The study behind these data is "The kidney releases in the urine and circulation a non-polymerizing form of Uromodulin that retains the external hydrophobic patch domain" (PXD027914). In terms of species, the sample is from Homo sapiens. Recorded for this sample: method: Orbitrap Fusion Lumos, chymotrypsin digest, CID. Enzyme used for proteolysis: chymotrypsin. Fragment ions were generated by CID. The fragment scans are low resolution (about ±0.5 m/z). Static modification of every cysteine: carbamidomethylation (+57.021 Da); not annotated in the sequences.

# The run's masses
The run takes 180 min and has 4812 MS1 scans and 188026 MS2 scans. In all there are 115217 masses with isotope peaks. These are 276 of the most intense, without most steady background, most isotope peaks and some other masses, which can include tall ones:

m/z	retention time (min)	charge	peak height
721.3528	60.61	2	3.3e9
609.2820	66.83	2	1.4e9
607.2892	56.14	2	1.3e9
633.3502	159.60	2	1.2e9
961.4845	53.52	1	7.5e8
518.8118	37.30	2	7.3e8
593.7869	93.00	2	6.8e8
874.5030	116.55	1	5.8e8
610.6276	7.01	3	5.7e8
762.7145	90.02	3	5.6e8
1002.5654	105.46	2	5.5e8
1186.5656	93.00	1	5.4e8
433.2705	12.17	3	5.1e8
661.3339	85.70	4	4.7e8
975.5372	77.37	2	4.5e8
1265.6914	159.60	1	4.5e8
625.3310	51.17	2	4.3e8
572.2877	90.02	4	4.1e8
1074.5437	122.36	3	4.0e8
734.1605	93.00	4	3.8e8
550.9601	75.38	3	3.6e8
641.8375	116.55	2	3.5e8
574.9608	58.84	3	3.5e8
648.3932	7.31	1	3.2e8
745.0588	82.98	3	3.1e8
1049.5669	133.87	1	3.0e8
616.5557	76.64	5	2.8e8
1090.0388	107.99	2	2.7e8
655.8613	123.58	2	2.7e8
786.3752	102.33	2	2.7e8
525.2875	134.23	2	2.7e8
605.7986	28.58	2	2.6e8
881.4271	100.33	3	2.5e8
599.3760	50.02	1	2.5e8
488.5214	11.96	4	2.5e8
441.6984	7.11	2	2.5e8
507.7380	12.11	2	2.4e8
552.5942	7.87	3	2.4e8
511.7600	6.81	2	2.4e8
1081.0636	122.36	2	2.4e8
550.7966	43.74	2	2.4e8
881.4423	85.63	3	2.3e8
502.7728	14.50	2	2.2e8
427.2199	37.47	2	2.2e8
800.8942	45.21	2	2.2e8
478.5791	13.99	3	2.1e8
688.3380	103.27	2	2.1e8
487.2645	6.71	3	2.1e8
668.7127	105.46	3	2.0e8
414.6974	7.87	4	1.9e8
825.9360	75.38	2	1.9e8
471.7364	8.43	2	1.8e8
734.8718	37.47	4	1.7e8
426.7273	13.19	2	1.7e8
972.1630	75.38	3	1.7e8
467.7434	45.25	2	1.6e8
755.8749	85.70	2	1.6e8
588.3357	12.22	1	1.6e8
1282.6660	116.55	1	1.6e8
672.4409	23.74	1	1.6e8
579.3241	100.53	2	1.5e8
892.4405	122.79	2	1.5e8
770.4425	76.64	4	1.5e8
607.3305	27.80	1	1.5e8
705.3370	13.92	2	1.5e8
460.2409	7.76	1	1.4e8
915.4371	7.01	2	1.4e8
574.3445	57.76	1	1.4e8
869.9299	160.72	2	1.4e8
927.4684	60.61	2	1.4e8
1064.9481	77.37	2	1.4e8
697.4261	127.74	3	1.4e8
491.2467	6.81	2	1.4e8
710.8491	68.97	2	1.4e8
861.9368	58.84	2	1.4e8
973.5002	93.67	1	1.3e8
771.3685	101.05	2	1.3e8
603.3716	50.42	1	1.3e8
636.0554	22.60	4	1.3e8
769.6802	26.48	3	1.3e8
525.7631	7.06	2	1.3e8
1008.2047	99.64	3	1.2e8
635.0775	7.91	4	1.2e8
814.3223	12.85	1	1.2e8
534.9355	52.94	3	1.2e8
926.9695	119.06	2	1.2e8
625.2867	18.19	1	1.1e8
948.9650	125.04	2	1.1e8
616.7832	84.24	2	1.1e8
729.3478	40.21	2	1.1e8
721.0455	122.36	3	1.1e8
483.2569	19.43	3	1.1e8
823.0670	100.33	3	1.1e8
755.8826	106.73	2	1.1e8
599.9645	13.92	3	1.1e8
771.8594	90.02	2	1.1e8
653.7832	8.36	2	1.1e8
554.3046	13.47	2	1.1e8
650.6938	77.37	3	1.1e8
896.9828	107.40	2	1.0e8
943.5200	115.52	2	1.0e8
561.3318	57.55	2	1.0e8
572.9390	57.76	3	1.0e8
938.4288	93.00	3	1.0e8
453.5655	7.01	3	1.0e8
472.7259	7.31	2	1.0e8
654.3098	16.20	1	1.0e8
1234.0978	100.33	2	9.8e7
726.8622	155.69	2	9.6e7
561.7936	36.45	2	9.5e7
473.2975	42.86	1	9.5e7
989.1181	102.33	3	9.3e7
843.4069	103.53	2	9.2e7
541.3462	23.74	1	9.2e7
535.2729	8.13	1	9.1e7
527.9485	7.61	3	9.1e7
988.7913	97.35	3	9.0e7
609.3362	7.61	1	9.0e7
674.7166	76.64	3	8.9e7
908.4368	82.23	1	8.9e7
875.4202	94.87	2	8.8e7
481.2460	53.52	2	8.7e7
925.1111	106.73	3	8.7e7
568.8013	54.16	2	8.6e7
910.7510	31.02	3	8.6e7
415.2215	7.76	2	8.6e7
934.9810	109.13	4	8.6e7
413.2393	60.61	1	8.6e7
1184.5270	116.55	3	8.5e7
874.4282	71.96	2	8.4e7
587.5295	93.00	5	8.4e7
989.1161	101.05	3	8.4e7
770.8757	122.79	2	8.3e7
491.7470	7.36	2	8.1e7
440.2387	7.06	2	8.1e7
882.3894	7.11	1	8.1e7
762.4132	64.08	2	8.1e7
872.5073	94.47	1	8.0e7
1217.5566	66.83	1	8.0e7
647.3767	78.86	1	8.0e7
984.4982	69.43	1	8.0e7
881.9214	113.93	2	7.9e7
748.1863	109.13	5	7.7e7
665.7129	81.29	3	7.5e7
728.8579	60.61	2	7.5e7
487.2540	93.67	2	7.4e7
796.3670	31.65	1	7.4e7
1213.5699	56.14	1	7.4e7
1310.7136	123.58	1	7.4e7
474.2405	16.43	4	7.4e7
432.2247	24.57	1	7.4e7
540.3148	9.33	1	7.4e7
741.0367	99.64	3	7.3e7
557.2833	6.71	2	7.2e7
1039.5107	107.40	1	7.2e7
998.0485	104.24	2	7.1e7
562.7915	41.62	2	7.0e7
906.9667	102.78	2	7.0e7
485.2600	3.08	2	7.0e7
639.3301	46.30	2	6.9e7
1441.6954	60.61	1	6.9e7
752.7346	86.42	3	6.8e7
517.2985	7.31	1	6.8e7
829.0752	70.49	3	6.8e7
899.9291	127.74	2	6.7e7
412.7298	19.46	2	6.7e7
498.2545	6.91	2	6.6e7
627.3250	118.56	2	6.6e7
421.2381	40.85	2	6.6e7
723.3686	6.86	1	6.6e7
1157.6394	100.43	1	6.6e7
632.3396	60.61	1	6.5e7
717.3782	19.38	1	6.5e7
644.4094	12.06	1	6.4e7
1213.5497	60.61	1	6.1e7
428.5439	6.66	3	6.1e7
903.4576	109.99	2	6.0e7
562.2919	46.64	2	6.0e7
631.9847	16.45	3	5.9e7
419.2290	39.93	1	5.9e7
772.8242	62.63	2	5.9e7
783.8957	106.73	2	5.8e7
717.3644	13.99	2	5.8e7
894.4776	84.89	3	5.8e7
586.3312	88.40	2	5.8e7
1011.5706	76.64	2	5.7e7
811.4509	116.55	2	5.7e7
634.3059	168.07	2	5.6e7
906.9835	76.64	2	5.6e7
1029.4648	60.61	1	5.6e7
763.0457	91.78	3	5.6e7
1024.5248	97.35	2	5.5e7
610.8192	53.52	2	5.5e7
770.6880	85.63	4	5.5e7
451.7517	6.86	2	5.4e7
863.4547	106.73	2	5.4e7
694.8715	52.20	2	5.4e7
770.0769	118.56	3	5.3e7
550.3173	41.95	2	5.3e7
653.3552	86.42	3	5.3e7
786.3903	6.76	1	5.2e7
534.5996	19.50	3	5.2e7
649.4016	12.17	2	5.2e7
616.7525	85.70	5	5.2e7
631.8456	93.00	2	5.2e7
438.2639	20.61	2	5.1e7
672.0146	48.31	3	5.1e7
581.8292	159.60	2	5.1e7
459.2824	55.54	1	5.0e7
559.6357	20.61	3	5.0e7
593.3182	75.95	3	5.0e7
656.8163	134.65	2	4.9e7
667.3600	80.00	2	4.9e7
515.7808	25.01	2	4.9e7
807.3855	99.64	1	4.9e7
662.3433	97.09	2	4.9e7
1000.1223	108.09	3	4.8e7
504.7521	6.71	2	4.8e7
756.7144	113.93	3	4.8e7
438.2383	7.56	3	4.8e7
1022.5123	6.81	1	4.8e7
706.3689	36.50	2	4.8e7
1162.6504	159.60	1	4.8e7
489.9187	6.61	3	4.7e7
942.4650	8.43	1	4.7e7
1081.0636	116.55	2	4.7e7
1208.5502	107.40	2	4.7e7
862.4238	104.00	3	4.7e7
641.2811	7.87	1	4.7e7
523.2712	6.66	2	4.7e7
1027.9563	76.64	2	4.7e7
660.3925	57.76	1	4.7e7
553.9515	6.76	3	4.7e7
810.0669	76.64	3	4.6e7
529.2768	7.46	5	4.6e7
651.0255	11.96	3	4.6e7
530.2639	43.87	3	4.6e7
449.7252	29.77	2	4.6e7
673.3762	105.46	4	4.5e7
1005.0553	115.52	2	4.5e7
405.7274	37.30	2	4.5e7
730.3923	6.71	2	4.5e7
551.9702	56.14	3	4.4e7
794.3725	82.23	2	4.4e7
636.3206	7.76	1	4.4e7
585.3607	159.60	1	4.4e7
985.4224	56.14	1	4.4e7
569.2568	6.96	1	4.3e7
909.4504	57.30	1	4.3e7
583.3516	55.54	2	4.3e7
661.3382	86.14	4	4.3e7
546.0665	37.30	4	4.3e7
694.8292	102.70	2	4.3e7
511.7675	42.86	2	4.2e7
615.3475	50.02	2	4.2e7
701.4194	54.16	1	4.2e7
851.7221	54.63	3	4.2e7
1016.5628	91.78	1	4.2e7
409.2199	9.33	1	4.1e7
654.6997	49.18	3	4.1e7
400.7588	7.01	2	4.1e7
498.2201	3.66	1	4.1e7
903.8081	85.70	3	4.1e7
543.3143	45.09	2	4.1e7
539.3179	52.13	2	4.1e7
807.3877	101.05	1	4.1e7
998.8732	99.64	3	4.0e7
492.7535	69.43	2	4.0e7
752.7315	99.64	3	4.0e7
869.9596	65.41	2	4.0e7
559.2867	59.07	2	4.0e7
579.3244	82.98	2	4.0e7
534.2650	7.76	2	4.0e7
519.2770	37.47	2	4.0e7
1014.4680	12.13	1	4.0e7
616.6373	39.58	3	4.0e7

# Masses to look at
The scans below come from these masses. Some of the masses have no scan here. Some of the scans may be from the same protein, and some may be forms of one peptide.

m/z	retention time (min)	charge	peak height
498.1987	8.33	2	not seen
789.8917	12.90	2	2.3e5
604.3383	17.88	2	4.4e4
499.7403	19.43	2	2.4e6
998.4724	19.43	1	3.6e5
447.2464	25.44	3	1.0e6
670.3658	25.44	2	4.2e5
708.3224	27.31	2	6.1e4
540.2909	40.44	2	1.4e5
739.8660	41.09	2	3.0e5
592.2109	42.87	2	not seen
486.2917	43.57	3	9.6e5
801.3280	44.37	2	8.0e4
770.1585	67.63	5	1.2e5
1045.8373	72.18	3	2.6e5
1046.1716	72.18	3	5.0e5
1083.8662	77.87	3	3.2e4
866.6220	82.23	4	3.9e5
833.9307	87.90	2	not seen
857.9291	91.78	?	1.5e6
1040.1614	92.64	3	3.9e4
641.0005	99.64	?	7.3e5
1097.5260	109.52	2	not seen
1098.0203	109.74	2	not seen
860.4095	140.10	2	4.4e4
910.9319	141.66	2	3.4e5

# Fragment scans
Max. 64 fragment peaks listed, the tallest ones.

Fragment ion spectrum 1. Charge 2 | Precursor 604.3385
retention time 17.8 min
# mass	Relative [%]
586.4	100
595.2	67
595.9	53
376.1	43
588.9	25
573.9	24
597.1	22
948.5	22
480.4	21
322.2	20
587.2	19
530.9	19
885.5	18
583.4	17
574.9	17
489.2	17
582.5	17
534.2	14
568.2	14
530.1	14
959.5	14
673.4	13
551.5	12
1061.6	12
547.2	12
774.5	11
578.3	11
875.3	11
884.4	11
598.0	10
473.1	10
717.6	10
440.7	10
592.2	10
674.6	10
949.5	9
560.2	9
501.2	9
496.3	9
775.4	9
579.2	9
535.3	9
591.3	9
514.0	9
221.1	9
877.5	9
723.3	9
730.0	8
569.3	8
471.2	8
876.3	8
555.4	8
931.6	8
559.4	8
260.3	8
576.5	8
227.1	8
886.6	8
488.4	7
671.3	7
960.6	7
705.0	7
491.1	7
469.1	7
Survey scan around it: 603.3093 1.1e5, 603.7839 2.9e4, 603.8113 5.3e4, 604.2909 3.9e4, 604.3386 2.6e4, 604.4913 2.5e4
Peak assignments: 260.3 is y2; 488.4 is y4; 717.6 is y6; 774.5 is y7; 959.5 is y9; 480.4 is y9 2+; 491.1 is b5; 592.2 is b6; 948.5 is b9; 1061.6 is b10; 885.5 is y8-NH3; 931.6 is b9-NH3; 221.1 is a2; 595.2 is p-H2O 2+; 886.6 is y8-NH3 M+1; 949.5 is b9 M+1; 960.6 is y9 M+1
Possible sequences:
1. TFGQGTKVEIK: probable

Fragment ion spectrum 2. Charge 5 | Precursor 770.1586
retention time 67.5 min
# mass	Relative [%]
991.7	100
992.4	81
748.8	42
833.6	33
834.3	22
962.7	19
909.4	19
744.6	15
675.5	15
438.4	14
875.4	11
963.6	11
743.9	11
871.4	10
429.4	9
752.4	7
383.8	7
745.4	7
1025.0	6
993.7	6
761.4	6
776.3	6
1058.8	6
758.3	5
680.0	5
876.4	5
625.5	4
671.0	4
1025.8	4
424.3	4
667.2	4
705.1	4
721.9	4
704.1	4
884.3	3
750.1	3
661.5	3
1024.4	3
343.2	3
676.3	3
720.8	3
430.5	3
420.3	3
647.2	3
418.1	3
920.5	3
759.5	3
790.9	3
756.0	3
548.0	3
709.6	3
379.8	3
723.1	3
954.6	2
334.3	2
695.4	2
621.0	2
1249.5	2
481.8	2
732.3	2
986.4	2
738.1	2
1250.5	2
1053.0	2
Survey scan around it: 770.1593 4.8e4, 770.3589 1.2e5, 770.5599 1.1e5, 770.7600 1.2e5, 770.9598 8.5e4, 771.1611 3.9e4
Peak assignments: 1058.8 is y18 2+; 833.6 is y22 3+; 871.4 is y23 3+; 909.4 is y24 3+; 991.7 is y26 3+; 418.1 is b3; 776.3 is b6; 875.4 is b7; 438.4 is b7 2+; 992.4 is b25 3+; 424.3 is y3-H2O; 429.4 is b7-H2O 2+; 675.5 is b11 2+ or b5; 962.7 is y25 3+ or b8; 876.4 is b7 M+1
Possible sequences:
1. CRTPCTVSCNIPVVSGKECEEIIRKGGETSEMY: probable

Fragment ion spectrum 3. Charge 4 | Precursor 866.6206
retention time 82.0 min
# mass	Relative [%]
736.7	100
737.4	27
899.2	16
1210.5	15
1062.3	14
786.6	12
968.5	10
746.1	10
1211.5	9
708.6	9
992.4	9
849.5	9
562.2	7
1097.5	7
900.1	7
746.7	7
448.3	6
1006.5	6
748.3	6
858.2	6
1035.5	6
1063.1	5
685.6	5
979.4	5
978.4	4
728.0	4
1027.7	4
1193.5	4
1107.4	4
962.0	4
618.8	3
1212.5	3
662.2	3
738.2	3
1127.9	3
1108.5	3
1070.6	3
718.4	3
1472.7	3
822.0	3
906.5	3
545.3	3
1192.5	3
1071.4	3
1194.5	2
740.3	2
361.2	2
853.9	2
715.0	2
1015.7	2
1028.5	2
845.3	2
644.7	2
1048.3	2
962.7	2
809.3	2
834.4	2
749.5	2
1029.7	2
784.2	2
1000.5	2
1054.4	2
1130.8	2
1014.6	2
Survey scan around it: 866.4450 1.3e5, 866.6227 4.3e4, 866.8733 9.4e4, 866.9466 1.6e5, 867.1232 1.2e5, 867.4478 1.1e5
Peak assignments: nothing assigned
Possible sequences: unknown

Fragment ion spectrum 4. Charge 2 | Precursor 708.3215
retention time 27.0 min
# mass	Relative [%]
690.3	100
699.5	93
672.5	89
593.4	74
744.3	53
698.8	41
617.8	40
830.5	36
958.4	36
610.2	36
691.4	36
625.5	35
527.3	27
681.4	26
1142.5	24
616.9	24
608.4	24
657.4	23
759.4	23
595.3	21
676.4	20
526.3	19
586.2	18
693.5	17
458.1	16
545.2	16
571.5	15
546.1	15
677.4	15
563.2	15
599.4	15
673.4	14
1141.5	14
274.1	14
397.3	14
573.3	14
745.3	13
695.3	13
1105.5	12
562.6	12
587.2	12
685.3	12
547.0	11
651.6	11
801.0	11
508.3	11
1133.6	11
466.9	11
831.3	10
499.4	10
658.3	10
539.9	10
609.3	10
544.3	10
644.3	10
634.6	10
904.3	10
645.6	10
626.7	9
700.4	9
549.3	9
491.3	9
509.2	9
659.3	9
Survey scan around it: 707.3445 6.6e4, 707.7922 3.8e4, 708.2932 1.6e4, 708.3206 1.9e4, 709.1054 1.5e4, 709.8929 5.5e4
Peak assignments: 458.1 is y3; 586.2 is y4; 657.4 is y5; 744.3 is y6; 573.3 is b5; 672.5 is b6; 759.4 is b7; 830.5 is b8; 1105.5 is b10; 617.8 is b11 2+; 545.2 is a5; 958.4 is y8 or b9; 699.5 is p-H2O 2+; 658.3 is y5 M+1; 673.4 is b6 M+1; 745.3 is y6 M+1; 831.3 is b8 M+1
Possible sequences:
1. KLESDVSAQM(ox)EY: secure

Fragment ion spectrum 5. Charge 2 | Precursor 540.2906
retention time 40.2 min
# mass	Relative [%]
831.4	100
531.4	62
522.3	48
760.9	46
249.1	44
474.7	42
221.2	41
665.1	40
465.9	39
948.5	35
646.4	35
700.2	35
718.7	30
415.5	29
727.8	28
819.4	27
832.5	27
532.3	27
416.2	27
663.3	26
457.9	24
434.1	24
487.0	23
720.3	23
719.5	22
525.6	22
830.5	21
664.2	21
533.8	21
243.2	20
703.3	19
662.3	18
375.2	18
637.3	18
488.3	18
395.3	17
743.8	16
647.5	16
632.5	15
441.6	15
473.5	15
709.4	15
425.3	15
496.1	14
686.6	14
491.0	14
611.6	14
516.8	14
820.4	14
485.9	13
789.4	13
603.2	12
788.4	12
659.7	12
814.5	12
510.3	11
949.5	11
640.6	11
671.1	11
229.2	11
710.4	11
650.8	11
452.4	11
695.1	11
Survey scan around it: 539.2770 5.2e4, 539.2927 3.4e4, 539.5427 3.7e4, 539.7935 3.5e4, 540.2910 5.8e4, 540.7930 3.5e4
Relative to scan 1, this peptide measures about 128.10 Da lighter. Shared peaks include that scan's b9. Shifted by that mass: scan 1's y7 to 646.4 (y6 here), y9 to 831.4 (y8 here).
Peak assignments: 488.3 is y4; 646.4 is y6; 831.4 is y8; 249.1 is b2; 434.1 is b4; 720.3 is b7; 819.4 is b8; 948.5 is b9; 474.7 is b9 2+; 416.2 is b4-H2O; 703.3 is b7-NH3; 221.2 is a2; 531.4 is p-H2O 2+; 647.5 is y6 M+1; 820.4 is b8 M+1; 832.5 is y8 M+1; 949.5 is b9 M+1
Possible sequences:
1. TFGQGTKVEI: secure

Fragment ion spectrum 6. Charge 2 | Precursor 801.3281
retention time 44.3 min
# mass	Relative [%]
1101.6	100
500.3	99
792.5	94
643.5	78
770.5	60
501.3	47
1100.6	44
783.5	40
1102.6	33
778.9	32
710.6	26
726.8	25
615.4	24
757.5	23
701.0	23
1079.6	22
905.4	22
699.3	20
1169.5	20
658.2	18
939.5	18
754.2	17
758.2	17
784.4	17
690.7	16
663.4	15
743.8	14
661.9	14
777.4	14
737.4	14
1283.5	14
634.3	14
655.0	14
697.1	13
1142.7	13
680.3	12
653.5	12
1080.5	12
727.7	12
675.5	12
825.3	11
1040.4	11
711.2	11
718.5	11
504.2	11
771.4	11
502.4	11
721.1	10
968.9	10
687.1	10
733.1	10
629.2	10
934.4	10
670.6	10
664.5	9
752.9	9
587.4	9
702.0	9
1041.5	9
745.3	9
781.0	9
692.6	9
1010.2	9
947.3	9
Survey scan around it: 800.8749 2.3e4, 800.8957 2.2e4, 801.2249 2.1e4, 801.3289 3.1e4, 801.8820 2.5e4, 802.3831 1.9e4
Peak assignments: 663.4 is y6; 777.4 is y7; 825.3 is b6; 939.5 is b7; 1040.4 is b8; 1169.5 is b9; 1283.5 is b10; 792.5 is p-H2O 2+; 1041.5 is b8 M+1
Possible sequences:
1. RVYCDMNTENGGW: probable

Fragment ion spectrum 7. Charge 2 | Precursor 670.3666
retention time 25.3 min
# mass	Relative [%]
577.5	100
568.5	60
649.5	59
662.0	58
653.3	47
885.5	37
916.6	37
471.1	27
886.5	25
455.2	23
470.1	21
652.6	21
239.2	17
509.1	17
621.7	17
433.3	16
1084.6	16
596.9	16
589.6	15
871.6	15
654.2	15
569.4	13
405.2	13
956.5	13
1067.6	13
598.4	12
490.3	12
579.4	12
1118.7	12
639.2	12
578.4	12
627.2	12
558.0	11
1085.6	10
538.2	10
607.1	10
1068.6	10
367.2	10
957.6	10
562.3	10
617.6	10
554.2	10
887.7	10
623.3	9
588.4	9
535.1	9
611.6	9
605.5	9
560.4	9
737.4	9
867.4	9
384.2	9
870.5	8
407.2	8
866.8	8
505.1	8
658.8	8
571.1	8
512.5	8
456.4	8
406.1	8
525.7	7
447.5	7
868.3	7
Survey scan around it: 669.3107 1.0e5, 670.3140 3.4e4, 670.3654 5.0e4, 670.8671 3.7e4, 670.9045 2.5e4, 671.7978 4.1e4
Peak assignments: 885.5 is y7; 956.5 is y8; 1084.6 is y9; 384.2 is b3; 455.2 is b4; 737.4 is b7; 568.5 is b10 2+; 867.4 is y7-H2O; 1067.6 is y9-NH3; 239.2 is b2-NH3; 367.2 is b3-NH3; 1118.7 is b10-NH3; 456.4 is b4 M+1; 886.5 is y7 M+1; 957.6 is y8 M+1; 1068.6 is y9-NH3 M+1; 1085.6 is y9 M+1
Possible sequences:
1. VRQAPGQRLEW: secure

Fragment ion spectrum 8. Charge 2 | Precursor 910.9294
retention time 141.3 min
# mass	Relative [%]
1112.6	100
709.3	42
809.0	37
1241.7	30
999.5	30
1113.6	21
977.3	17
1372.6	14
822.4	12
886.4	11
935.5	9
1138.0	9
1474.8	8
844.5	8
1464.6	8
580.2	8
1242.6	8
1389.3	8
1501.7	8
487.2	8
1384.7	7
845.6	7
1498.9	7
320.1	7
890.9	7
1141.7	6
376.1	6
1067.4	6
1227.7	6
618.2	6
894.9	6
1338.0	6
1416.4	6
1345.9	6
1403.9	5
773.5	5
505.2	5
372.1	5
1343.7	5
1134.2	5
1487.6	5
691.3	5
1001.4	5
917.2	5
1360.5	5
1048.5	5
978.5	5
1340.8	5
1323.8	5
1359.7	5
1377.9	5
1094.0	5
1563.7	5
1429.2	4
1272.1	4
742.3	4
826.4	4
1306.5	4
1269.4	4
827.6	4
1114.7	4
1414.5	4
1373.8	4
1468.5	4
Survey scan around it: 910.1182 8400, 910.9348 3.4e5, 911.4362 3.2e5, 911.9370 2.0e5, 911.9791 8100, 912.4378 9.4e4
Peak assignments: 320.1 is y2; 580.2 is y4; 709.3 is y5; 822.4 is y6; 935.5 is y7; 1048.5 is y8; 1563.7 is y13; 773.5 is b7; 886.4 is b8; 999.5 is b9; 1112.6 is b10; 1241.7 is b11; 1372.6 is b12; 1501.7 is b13; 809.0 is b14 2+; 691.3 is y5-H2O; 372.1 is b3-NH3; 1113.6 is b10 M+1; 1242.6 is b11 M+1; 1373.8 is b12 M+1
Possible sequences:
1. TRMGPTELLIEMEDW: secure

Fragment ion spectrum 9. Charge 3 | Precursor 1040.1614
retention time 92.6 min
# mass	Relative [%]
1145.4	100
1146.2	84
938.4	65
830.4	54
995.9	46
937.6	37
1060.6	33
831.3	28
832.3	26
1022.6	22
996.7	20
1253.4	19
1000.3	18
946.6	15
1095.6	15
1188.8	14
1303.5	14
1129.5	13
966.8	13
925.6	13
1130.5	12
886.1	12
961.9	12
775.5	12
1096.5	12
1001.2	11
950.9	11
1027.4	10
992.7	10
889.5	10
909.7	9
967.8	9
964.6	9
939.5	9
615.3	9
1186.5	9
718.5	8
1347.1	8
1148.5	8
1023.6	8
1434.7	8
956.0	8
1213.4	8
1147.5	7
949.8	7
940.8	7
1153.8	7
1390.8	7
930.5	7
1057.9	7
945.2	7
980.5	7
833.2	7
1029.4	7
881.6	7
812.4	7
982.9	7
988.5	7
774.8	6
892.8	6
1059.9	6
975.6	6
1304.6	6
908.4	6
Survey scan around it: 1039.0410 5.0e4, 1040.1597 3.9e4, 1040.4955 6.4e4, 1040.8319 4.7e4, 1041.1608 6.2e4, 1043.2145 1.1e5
Peak assignments: 615.3 is y6; 830.4 is y8; 1000.3 is y10; 1129.5 is y11; 718.5 is b12 2+; 995.9 is b17 2+; 1059.9 is b18 2+; 1095.6 is b19 2+; 1145.4 is b20 2+; 1188.8 is b21 2+; 1303.5 is b23 2+; 1347.1 is b24 2+; 812.4 is y8-H2O; 988.5 is b8-NH3; 831.3 is y8 M+1; 1001.2 is y10 M+1
Possible sequences:
1. (pyro)-QQERPIRNSVDELNNNVEAVSQTSSSSF: probable

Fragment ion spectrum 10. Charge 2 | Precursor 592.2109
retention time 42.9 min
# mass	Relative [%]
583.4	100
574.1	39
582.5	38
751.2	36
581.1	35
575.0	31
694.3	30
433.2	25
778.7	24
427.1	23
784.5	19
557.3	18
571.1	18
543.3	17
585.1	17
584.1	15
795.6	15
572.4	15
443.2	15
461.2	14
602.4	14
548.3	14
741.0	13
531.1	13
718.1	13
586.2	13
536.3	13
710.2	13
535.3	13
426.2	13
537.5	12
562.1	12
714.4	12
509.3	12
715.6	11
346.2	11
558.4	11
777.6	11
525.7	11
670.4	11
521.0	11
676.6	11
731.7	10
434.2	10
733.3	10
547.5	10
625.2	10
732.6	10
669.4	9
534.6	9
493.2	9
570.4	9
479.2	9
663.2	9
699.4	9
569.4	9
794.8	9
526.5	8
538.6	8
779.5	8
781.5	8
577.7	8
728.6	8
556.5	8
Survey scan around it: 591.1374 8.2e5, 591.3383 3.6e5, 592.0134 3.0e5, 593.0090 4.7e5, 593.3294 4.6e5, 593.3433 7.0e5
Against scan 6, this peptide measures about 418.23 Da lighter. Recurring here: scan 6's y6. Shifted by that mass: scan 6's b7 to 521.0 (b4 here), b9 to 751.2 (b6 here).
Peak assignments: 433.2 is y4; 562.1 is y5; 663.2 is y6; 521.0 is b4; 751.2 is b6; 493.2 is a4; 583.4 is p-H2O 2+; 434.2 is y4 M+1
Possible sequences:
1. CDMNTENGGW: probable

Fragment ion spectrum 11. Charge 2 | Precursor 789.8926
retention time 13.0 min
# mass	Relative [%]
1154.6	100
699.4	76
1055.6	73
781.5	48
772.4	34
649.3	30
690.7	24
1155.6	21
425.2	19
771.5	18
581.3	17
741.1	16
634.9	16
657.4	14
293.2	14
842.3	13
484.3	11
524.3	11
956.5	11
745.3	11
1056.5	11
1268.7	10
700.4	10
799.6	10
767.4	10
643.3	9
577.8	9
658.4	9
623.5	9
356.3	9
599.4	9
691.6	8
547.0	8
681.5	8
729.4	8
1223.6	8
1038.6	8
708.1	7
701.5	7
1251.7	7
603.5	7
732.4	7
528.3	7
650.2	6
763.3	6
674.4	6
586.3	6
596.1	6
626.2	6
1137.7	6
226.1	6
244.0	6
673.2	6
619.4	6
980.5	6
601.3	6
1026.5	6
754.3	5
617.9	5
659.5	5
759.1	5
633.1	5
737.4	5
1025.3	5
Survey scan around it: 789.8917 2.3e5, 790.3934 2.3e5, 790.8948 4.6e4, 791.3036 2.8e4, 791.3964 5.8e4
Peak assignments: 425.2 is y3; 524.3 is y4; 737.4 is y6; 980.5 is y8; 1223.6 is y10; 356.3 is b3; 484.3 is b4; 599.4 is b5; 842.3 is b7; 956.5 is b8; 1055.6 is b9; 528.3 is b9 2+; 1154.6 is b10; 577.8 is b10 2+; 1268.7 is b11; 634.9 is b11 2+; 699.4 is b12 2+; 293.2 is y2-H2O; 581.3 is b5-H2O; 1038.6 is b9-NH3; 1137.7 is b10-NH3; 1251.7 is b11-NH3; 1056.5 is b9 M+1; 1155.6 is b10 M+1
Possible sequences:
1. KQVKDNENVVNEY: secure

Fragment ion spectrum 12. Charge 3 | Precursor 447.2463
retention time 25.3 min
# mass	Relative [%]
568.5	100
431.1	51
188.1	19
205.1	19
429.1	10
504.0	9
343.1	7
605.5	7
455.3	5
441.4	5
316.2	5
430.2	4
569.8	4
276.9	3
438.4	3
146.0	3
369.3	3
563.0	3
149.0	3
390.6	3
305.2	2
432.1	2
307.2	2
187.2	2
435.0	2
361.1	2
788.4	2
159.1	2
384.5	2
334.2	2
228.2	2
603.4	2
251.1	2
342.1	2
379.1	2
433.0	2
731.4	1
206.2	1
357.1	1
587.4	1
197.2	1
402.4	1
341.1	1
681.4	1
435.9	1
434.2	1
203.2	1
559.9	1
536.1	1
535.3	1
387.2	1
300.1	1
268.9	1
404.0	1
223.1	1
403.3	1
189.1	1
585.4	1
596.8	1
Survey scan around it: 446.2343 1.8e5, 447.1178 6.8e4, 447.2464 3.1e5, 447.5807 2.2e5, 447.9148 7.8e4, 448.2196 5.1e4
Peak assignments: 205.1 is y1; 455.3 is b4; 276.9 is b5 2+; 305.2 is b6 2+; 369.3 is b7 2+; 504.0 is b9 2+; 568.5 is b10 2+; 188.1 is y1-NH3; 316.2 is y2-H2O; 429.1 is y3-H2O; 441.4 is p-H2O 3+
Possible sequences:
1. VRQAPGQRLEW: secure

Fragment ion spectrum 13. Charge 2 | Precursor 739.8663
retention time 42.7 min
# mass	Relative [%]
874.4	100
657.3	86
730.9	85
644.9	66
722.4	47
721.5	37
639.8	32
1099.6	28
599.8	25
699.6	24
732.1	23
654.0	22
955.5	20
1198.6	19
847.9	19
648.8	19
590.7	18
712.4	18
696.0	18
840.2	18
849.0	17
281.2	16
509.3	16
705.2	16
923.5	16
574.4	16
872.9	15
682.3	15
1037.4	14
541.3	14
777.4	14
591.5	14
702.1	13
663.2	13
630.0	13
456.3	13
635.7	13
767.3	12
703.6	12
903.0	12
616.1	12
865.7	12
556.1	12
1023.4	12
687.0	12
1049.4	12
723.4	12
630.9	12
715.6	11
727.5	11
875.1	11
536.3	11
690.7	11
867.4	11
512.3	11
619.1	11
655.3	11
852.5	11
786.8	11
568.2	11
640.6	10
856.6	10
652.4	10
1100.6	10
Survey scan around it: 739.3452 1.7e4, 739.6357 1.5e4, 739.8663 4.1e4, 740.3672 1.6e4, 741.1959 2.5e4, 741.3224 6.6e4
Peak assignments: 281.2 is y2; 767.3 is y7; 923.5 is y8; 1037.4 is y9; 639.8 is y11 2+; 712.4 is b6; 955.5 is b8; 1099.6 is b10; 1198.6 is b11; 657.3 is b12 2+; 730.9 is p-H2O 2+; 1100.6 is b10 M+1
Possible sequences:
1. TVIQNRQDGSVDF: secure

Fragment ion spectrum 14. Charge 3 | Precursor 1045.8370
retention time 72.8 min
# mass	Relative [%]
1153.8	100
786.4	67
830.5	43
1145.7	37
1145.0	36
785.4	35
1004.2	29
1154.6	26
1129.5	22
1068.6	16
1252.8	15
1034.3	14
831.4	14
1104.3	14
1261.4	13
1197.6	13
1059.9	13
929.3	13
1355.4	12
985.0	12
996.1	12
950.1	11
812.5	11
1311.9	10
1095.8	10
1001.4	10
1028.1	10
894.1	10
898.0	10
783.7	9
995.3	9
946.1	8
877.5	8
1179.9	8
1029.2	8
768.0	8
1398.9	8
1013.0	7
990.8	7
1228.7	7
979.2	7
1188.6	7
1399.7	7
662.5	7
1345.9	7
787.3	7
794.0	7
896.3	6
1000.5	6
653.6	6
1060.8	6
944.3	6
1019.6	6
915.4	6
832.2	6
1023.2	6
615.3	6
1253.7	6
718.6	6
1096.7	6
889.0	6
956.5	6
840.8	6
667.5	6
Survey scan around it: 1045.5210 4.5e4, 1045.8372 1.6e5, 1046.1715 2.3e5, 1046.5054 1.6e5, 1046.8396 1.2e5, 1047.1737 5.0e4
Relative to scan 9, the neutral mass is about 17.03 Da heavier. Shared peaks include that scan's y6, y8, y10 and y11. Shifted by that mass, divided by the ion's charge: scan 9's b17 2+ to 1004.2, b18 2+ to 1068.6, b19 2+ to 1104.3, b20 2+ to 1153.8, b23 2+ to 1311.9.
Peak assignments: 615.3 is y6; 830.5 is y8; 929.3 is y9; 1000.5 is y10; 1129.5 is y11; 1228.7 is y12; 662.5 is b11 2+; 783.7 is b13 2+; 1004.2 is b17 2+; 1068.6 is b18 2+; 1104.3 is b19 2+; 1153.8 is b20 2+; 1261.4 is b22 2+; 1311.9 is b23 2+; 1355.4 is b24 2+; 1398.9 is b25 2+; 1145.0 is b20-H2O 2+ or b20-NH3 2+; 831.4 is y8 M+1
Possible sequences:
1. QQERPIRNSVDELNNNVEAVSQTSSSSF: probable

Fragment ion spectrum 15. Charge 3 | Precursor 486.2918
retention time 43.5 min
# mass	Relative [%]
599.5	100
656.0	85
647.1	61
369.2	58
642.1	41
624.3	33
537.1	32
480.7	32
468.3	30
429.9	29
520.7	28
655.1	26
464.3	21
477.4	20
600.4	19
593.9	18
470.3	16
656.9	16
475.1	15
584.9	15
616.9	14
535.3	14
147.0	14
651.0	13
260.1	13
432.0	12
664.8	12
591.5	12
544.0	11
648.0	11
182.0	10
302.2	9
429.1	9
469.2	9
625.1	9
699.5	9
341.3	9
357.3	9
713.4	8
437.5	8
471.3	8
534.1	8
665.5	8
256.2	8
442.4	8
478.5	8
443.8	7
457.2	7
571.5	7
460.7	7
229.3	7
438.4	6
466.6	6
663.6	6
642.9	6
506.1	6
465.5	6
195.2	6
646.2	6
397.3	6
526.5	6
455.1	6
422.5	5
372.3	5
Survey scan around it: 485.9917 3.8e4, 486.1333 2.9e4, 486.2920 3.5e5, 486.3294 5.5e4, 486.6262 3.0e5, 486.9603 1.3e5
Peak assignments: 147.0 is y1; 260.1 is y2; 475.1 is y4; 429.9 is y7 2+; 651.0 is y11 2+; 470.3 is b4; 713.4 is b6; 535.3 is b9 2+; 599.5 is b10 2+; 656.0 is b11 2+; 457.2 is y4-H2O; 647.1 is b11-H2O 2+; 357.3 is b3 or b6 2+; 480.7 is p-H2O 3+
Possible sequences:
1. RSILENLRSKIQ: secure

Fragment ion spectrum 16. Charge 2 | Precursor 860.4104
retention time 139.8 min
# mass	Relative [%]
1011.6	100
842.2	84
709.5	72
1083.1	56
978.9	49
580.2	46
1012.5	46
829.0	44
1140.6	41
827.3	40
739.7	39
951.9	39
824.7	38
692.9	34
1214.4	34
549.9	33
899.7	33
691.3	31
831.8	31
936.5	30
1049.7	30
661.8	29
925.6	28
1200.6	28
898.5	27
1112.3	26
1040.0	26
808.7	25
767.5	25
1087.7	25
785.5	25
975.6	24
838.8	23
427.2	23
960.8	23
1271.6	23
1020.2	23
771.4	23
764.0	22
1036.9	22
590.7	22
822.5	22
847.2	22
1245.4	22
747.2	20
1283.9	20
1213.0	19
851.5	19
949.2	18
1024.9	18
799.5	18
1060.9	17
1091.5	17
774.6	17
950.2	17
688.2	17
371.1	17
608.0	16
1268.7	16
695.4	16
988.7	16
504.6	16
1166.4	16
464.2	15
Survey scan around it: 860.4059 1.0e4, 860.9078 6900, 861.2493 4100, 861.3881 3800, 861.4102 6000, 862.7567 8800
Compared with scan 8, this peptide measures about 101.04 Da lighter. The peaks in common include scan 8's y4 and y6. Shifted by that mass: scan 8's b8 to 785.5 (b7 here), b9 to 898.5 (b8 here), b10 to 1011.6 (b9 here), b11 to 1140.6 (b10 here), b12 to 1271.6 (b11 here).
Peak assignments: 580.2 is y4; 822.5 is y6; 785.5 is b7; 898.5 is b8; 1011.6 is b9; 1140.6 is b10; 1271.6 is b11; 767.5 is b7-H2O; 851.5 is p-H2O 2+; 1012.5 is b9 M+1
Possible sequences:
1. RMGPTELLIEMEDW: favoured

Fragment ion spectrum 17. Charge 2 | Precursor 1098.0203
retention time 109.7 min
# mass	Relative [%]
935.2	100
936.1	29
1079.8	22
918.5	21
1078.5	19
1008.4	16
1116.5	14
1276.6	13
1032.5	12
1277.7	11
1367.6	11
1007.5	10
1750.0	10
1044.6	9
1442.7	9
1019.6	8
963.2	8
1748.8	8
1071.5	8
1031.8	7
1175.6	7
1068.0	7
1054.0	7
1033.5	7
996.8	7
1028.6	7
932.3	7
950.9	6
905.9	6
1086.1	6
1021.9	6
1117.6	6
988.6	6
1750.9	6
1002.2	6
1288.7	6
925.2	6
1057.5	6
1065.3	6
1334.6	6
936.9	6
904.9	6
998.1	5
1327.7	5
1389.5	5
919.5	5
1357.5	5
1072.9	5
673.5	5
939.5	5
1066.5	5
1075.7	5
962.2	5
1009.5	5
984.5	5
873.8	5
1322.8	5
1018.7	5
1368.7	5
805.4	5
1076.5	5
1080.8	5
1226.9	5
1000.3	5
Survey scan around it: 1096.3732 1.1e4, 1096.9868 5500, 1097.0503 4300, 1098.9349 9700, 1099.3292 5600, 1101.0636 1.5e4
Peak assignments: 1019.6 is y9; 1116.5 is y10; 805.4 is b8; 1078.5 is b10; 1175.6 is b11; 918.5 is y8 or b9; 1276.6 is y11 or b12; 1117.6 is y10 M+1
Possible sequences:
1. HADPDLGVLCPTGCQLQEAL selected as M+1: probable

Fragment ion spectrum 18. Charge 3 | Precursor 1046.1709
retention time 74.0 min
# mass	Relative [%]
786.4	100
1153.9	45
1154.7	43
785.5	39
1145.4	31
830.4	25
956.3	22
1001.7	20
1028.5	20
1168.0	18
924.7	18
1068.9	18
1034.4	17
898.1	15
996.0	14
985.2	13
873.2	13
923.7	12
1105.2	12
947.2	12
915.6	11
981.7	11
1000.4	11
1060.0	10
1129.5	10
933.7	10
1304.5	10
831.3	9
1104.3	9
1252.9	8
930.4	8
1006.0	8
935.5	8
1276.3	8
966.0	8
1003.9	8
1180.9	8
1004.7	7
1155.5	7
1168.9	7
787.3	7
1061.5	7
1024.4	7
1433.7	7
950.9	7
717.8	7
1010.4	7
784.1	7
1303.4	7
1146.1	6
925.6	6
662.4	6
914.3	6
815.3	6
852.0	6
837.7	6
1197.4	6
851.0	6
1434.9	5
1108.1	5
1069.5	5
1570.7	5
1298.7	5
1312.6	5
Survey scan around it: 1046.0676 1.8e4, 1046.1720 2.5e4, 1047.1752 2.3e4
Peak assignments: 830.4 is y8; 1000.4 is y10; 1129.5 is y11; 1570.7 is y15; 662.4 is b11 2+; 1068.9 is b18 2+; 1104.3 is b19 2+; 1153.9 is b20 2+; 1197.4 is b21 2+; 1060.0 is b18-NH3 2+ or b18-H2O 2+; 831.3 is y8 M+1
Possible sequences:
1. QQERPIRNSVDELNNNVEAVSQTSSSSF selected as M+1: uncertain
2. QQERPIRNSVDELNN(deam)NVEAVSQTSSSSF: outside chance
3. QQERPIRN(deam)SVDELNNNVEAVSQTSSSSF: outside chance
4. QQERPIRNSVDELN(deam)NNVEAVSQTSSSSF: outside chance

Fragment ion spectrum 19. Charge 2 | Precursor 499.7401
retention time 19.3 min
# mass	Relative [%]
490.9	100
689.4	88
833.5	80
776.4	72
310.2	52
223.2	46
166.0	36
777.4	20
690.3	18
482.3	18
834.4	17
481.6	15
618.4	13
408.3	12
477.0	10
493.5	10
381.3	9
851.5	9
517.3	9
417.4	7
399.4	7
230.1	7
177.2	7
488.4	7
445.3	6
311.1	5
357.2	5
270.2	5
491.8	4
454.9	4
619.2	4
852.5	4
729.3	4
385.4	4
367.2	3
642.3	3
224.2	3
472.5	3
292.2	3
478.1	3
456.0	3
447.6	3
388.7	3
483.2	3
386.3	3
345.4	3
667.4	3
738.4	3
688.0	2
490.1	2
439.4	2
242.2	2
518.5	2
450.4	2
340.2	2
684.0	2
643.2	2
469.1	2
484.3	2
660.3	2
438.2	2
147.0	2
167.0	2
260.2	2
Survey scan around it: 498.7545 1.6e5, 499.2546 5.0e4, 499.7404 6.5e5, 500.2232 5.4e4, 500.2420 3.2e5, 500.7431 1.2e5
Peak assignments: 166.0 is y1; 223.2 is y2; 310.2 is y3; 381.3 is y4; 482.3 is y5; 642.3 is y6; 729.3 is y7; 270.2 is b2; 357.2 is b3; 517.3 is b4; 618.4 is b5; 689.4 is b6; 776.4 is b7; 833.5 is b8; 292.2 is y3-H2O; 340.2 is b3-NH3; 408.3 is b8-H2O 2+; 242.2 is a2; 490.9 is p-H2O 2+; 483.2 is y5 M+1; 518.5 is b4 M+1; 619.2 is b5 M+1; 690.3 is b6 M+1; 777.4 is b7 M+1; 834.4 is b8 M+1
Possible sequences:
1. RLSCTASGF: secure

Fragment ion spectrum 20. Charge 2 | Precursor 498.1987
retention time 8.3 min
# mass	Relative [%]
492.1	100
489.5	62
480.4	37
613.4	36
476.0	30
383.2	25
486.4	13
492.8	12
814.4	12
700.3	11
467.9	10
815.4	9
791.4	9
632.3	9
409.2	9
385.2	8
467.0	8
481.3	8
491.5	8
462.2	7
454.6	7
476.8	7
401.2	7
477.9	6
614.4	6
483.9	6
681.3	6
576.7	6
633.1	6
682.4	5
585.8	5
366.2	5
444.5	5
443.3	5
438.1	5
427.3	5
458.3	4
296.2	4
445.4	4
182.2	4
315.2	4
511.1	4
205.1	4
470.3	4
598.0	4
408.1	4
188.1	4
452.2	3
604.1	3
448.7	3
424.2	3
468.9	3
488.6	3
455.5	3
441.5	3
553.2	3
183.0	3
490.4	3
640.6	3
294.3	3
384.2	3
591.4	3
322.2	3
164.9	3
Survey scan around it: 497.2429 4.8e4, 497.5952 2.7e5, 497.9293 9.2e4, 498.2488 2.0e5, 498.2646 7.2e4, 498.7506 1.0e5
Peak assignments: nothing assigned
Possible sequences: not identified

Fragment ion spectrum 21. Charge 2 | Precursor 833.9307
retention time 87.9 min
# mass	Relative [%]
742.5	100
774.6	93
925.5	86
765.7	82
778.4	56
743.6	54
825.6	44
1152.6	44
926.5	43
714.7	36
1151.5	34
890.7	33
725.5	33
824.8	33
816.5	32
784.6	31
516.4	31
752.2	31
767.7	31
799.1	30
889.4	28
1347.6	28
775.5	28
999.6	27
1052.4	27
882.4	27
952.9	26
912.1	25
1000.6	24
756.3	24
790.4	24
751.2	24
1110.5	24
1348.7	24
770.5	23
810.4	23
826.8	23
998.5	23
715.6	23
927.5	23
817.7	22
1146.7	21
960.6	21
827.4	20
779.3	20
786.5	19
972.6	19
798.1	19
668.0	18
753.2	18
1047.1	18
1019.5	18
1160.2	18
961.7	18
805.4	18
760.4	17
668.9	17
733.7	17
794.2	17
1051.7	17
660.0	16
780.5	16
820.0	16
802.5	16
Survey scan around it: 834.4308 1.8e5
Peak assignments: 516.4 is y5; 742.5 is y7; 889.4 is y8; 1052.4 is y9; 725.5 is y13 2+; 805.4 is y14 2+; 778.4 is b7; 925.5 is b8; 1151.5 is b10; 1347.6 is b12; 774.6 is b14 2+; 760.4 is b7-H2O; 824.8 is p-H2O 2+; 743.6 is y7 M+1; 779.3 is b7 M+1; 926.5 is b8 M+1; 1348.7 is b12 M+1
Possible sequences:
1. GCLVKGYFPEPVTVT: secure

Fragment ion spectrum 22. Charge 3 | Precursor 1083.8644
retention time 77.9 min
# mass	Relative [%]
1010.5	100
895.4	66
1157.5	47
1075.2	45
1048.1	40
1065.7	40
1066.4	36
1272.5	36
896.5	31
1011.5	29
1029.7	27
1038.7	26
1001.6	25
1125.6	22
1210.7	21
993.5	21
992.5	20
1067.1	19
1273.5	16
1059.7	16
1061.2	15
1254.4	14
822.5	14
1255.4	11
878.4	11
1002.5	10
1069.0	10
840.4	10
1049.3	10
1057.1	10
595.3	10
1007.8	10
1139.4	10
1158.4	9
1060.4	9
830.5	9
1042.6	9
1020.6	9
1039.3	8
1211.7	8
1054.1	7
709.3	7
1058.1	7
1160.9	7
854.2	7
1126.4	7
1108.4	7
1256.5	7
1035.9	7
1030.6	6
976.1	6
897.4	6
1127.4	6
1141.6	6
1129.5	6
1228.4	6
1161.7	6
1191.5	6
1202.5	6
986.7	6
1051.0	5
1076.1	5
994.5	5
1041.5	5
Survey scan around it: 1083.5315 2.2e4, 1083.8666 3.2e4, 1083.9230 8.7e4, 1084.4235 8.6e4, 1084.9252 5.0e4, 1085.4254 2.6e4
Peak assignments: 830.5 is y8; 1129.5 is y11; 1228.4 is y12; 840.4 is b14 2+; 1061.2 is b18 2+; 1125.6 is b19 2+; 1210.7 is b21 2+; 1254.4 is b22 2+
Possible sequences:
1. LQQERPIRN(deam)SVDELNNNVEAVSQTSSSSF: outside chance
2. LQ(deam)QERPIRNSVDELNNNVEAVSQTSSSSF: outside chance
3. LQQERPIRNSVDELN(deam)NNVEAVSQTSSSSF: outside chance
4. LQQ(deam)ERPIRNSVDELNNNVEAVSQTSSSSF: outside chance

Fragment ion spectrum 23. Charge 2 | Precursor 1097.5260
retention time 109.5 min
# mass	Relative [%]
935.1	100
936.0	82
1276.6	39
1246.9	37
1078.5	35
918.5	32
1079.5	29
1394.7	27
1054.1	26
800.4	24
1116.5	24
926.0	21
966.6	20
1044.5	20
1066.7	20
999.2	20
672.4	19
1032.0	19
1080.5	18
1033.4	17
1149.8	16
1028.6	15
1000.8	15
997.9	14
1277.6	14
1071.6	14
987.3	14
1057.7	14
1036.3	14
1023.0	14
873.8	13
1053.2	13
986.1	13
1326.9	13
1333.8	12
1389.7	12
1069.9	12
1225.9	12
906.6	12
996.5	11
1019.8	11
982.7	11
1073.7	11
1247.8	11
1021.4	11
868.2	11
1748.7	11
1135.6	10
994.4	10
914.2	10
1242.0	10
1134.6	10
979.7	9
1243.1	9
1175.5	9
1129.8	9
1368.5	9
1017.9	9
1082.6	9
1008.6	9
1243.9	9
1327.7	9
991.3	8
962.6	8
Peak assignments: 1116.5 is y10; 1276.6 is y11; 1389.7 is y12; 1078.5 is b10; 1175.5 is b11; 1333.8 is b13; 918.5 is y8 or b9; 1079.5 is b10 M+1; 1277.6 is y11 M+1
Possible sequences:
1. HADPDLGVLCPTGCQLQEAL: probable

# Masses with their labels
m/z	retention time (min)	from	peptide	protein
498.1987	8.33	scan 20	unlabelled	-
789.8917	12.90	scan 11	KQVKDNENVVNEY	FGB
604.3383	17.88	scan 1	TFGQGTKVEIK	IGKJ1
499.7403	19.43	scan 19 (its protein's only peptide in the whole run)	RLSCTASGF	IGHV3-49 (rests on one peptide)
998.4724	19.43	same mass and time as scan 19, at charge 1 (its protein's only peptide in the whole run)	RLSCTASGF	IGHV3-49 (rests on one peptide)
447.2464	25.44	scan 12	VRQAPGQRLEW	IGHV1-3
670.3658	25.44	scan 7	VRQAPGQRLEW	IGHV1-3
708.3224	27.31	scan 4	KLESDVSAQM(ox)EY	FGB
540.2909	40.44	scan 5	TFGQGTKVEI	IGKJ1
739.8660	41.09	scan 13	TVIQNRQDGSVDF	FGB
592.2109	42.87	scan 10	CDMNTENGGW	FGB
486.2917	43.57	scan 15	RSILENLRSKIQ	FGB
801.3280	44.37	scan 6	RVYCDMNTENGGW	FGB
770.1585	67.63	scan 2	CRTPCTVSCNIPVVSGKECEEIIRKGGETSEMY	FGB
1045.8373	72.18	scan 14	QQERPIRNSVDELNNNVEAVSQTSSSSF	FGB
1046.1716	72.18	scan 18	QQERPIRNSVDELNNNVEAVSQTSSSSF selected as M+1 (only a guess)	FGB, if the peptide is right
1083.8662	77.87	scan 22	LQQERPIRN(deam)SVDELNNNVEAVSQTSSSSF (only a guess)	FGB, if the peptide is right
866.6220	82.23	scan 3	unlabelled	-
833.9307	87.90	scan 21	GCLVKGYFPEPVTVT	-
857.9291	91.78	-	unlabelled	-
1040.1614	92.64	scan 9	(pyro)-QQERPIRNSVDELNNNVEAVSQTSSSSF	FGB
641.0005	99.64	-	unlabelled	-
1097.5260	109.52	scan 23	HADPDLGVLCPTGCQLQEAL	FGB
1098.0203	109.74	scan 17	HADPDLGVLCPTGCQLQEAL selected as M+1	FGB
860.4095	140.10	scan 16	RMGPTELLIEMEDW (uncertain)	FGB, if the peptide is right
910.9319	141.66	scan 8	TRMGPTELLIEMEDW	FGB

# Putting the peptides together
- Scans 1 and 5: 2 peptides of Immunoglobulin kappa joining 1 (IGKJ1, A0A0A0MT89). These scans cover residues 2-12 of its 12 residues.
- Scans 2, 4, 6, 8, 9, 10, 11, 13, 14, 15, 17 and 23: 10 peptides of Fibrinogen beta chain (FGB, P02675). These scans cover residues 97-116, 118-145, 160-172, 199-255, 267-292 and 333-347 of its 491 residues. Scans 16, 18 and 22 may belong here too.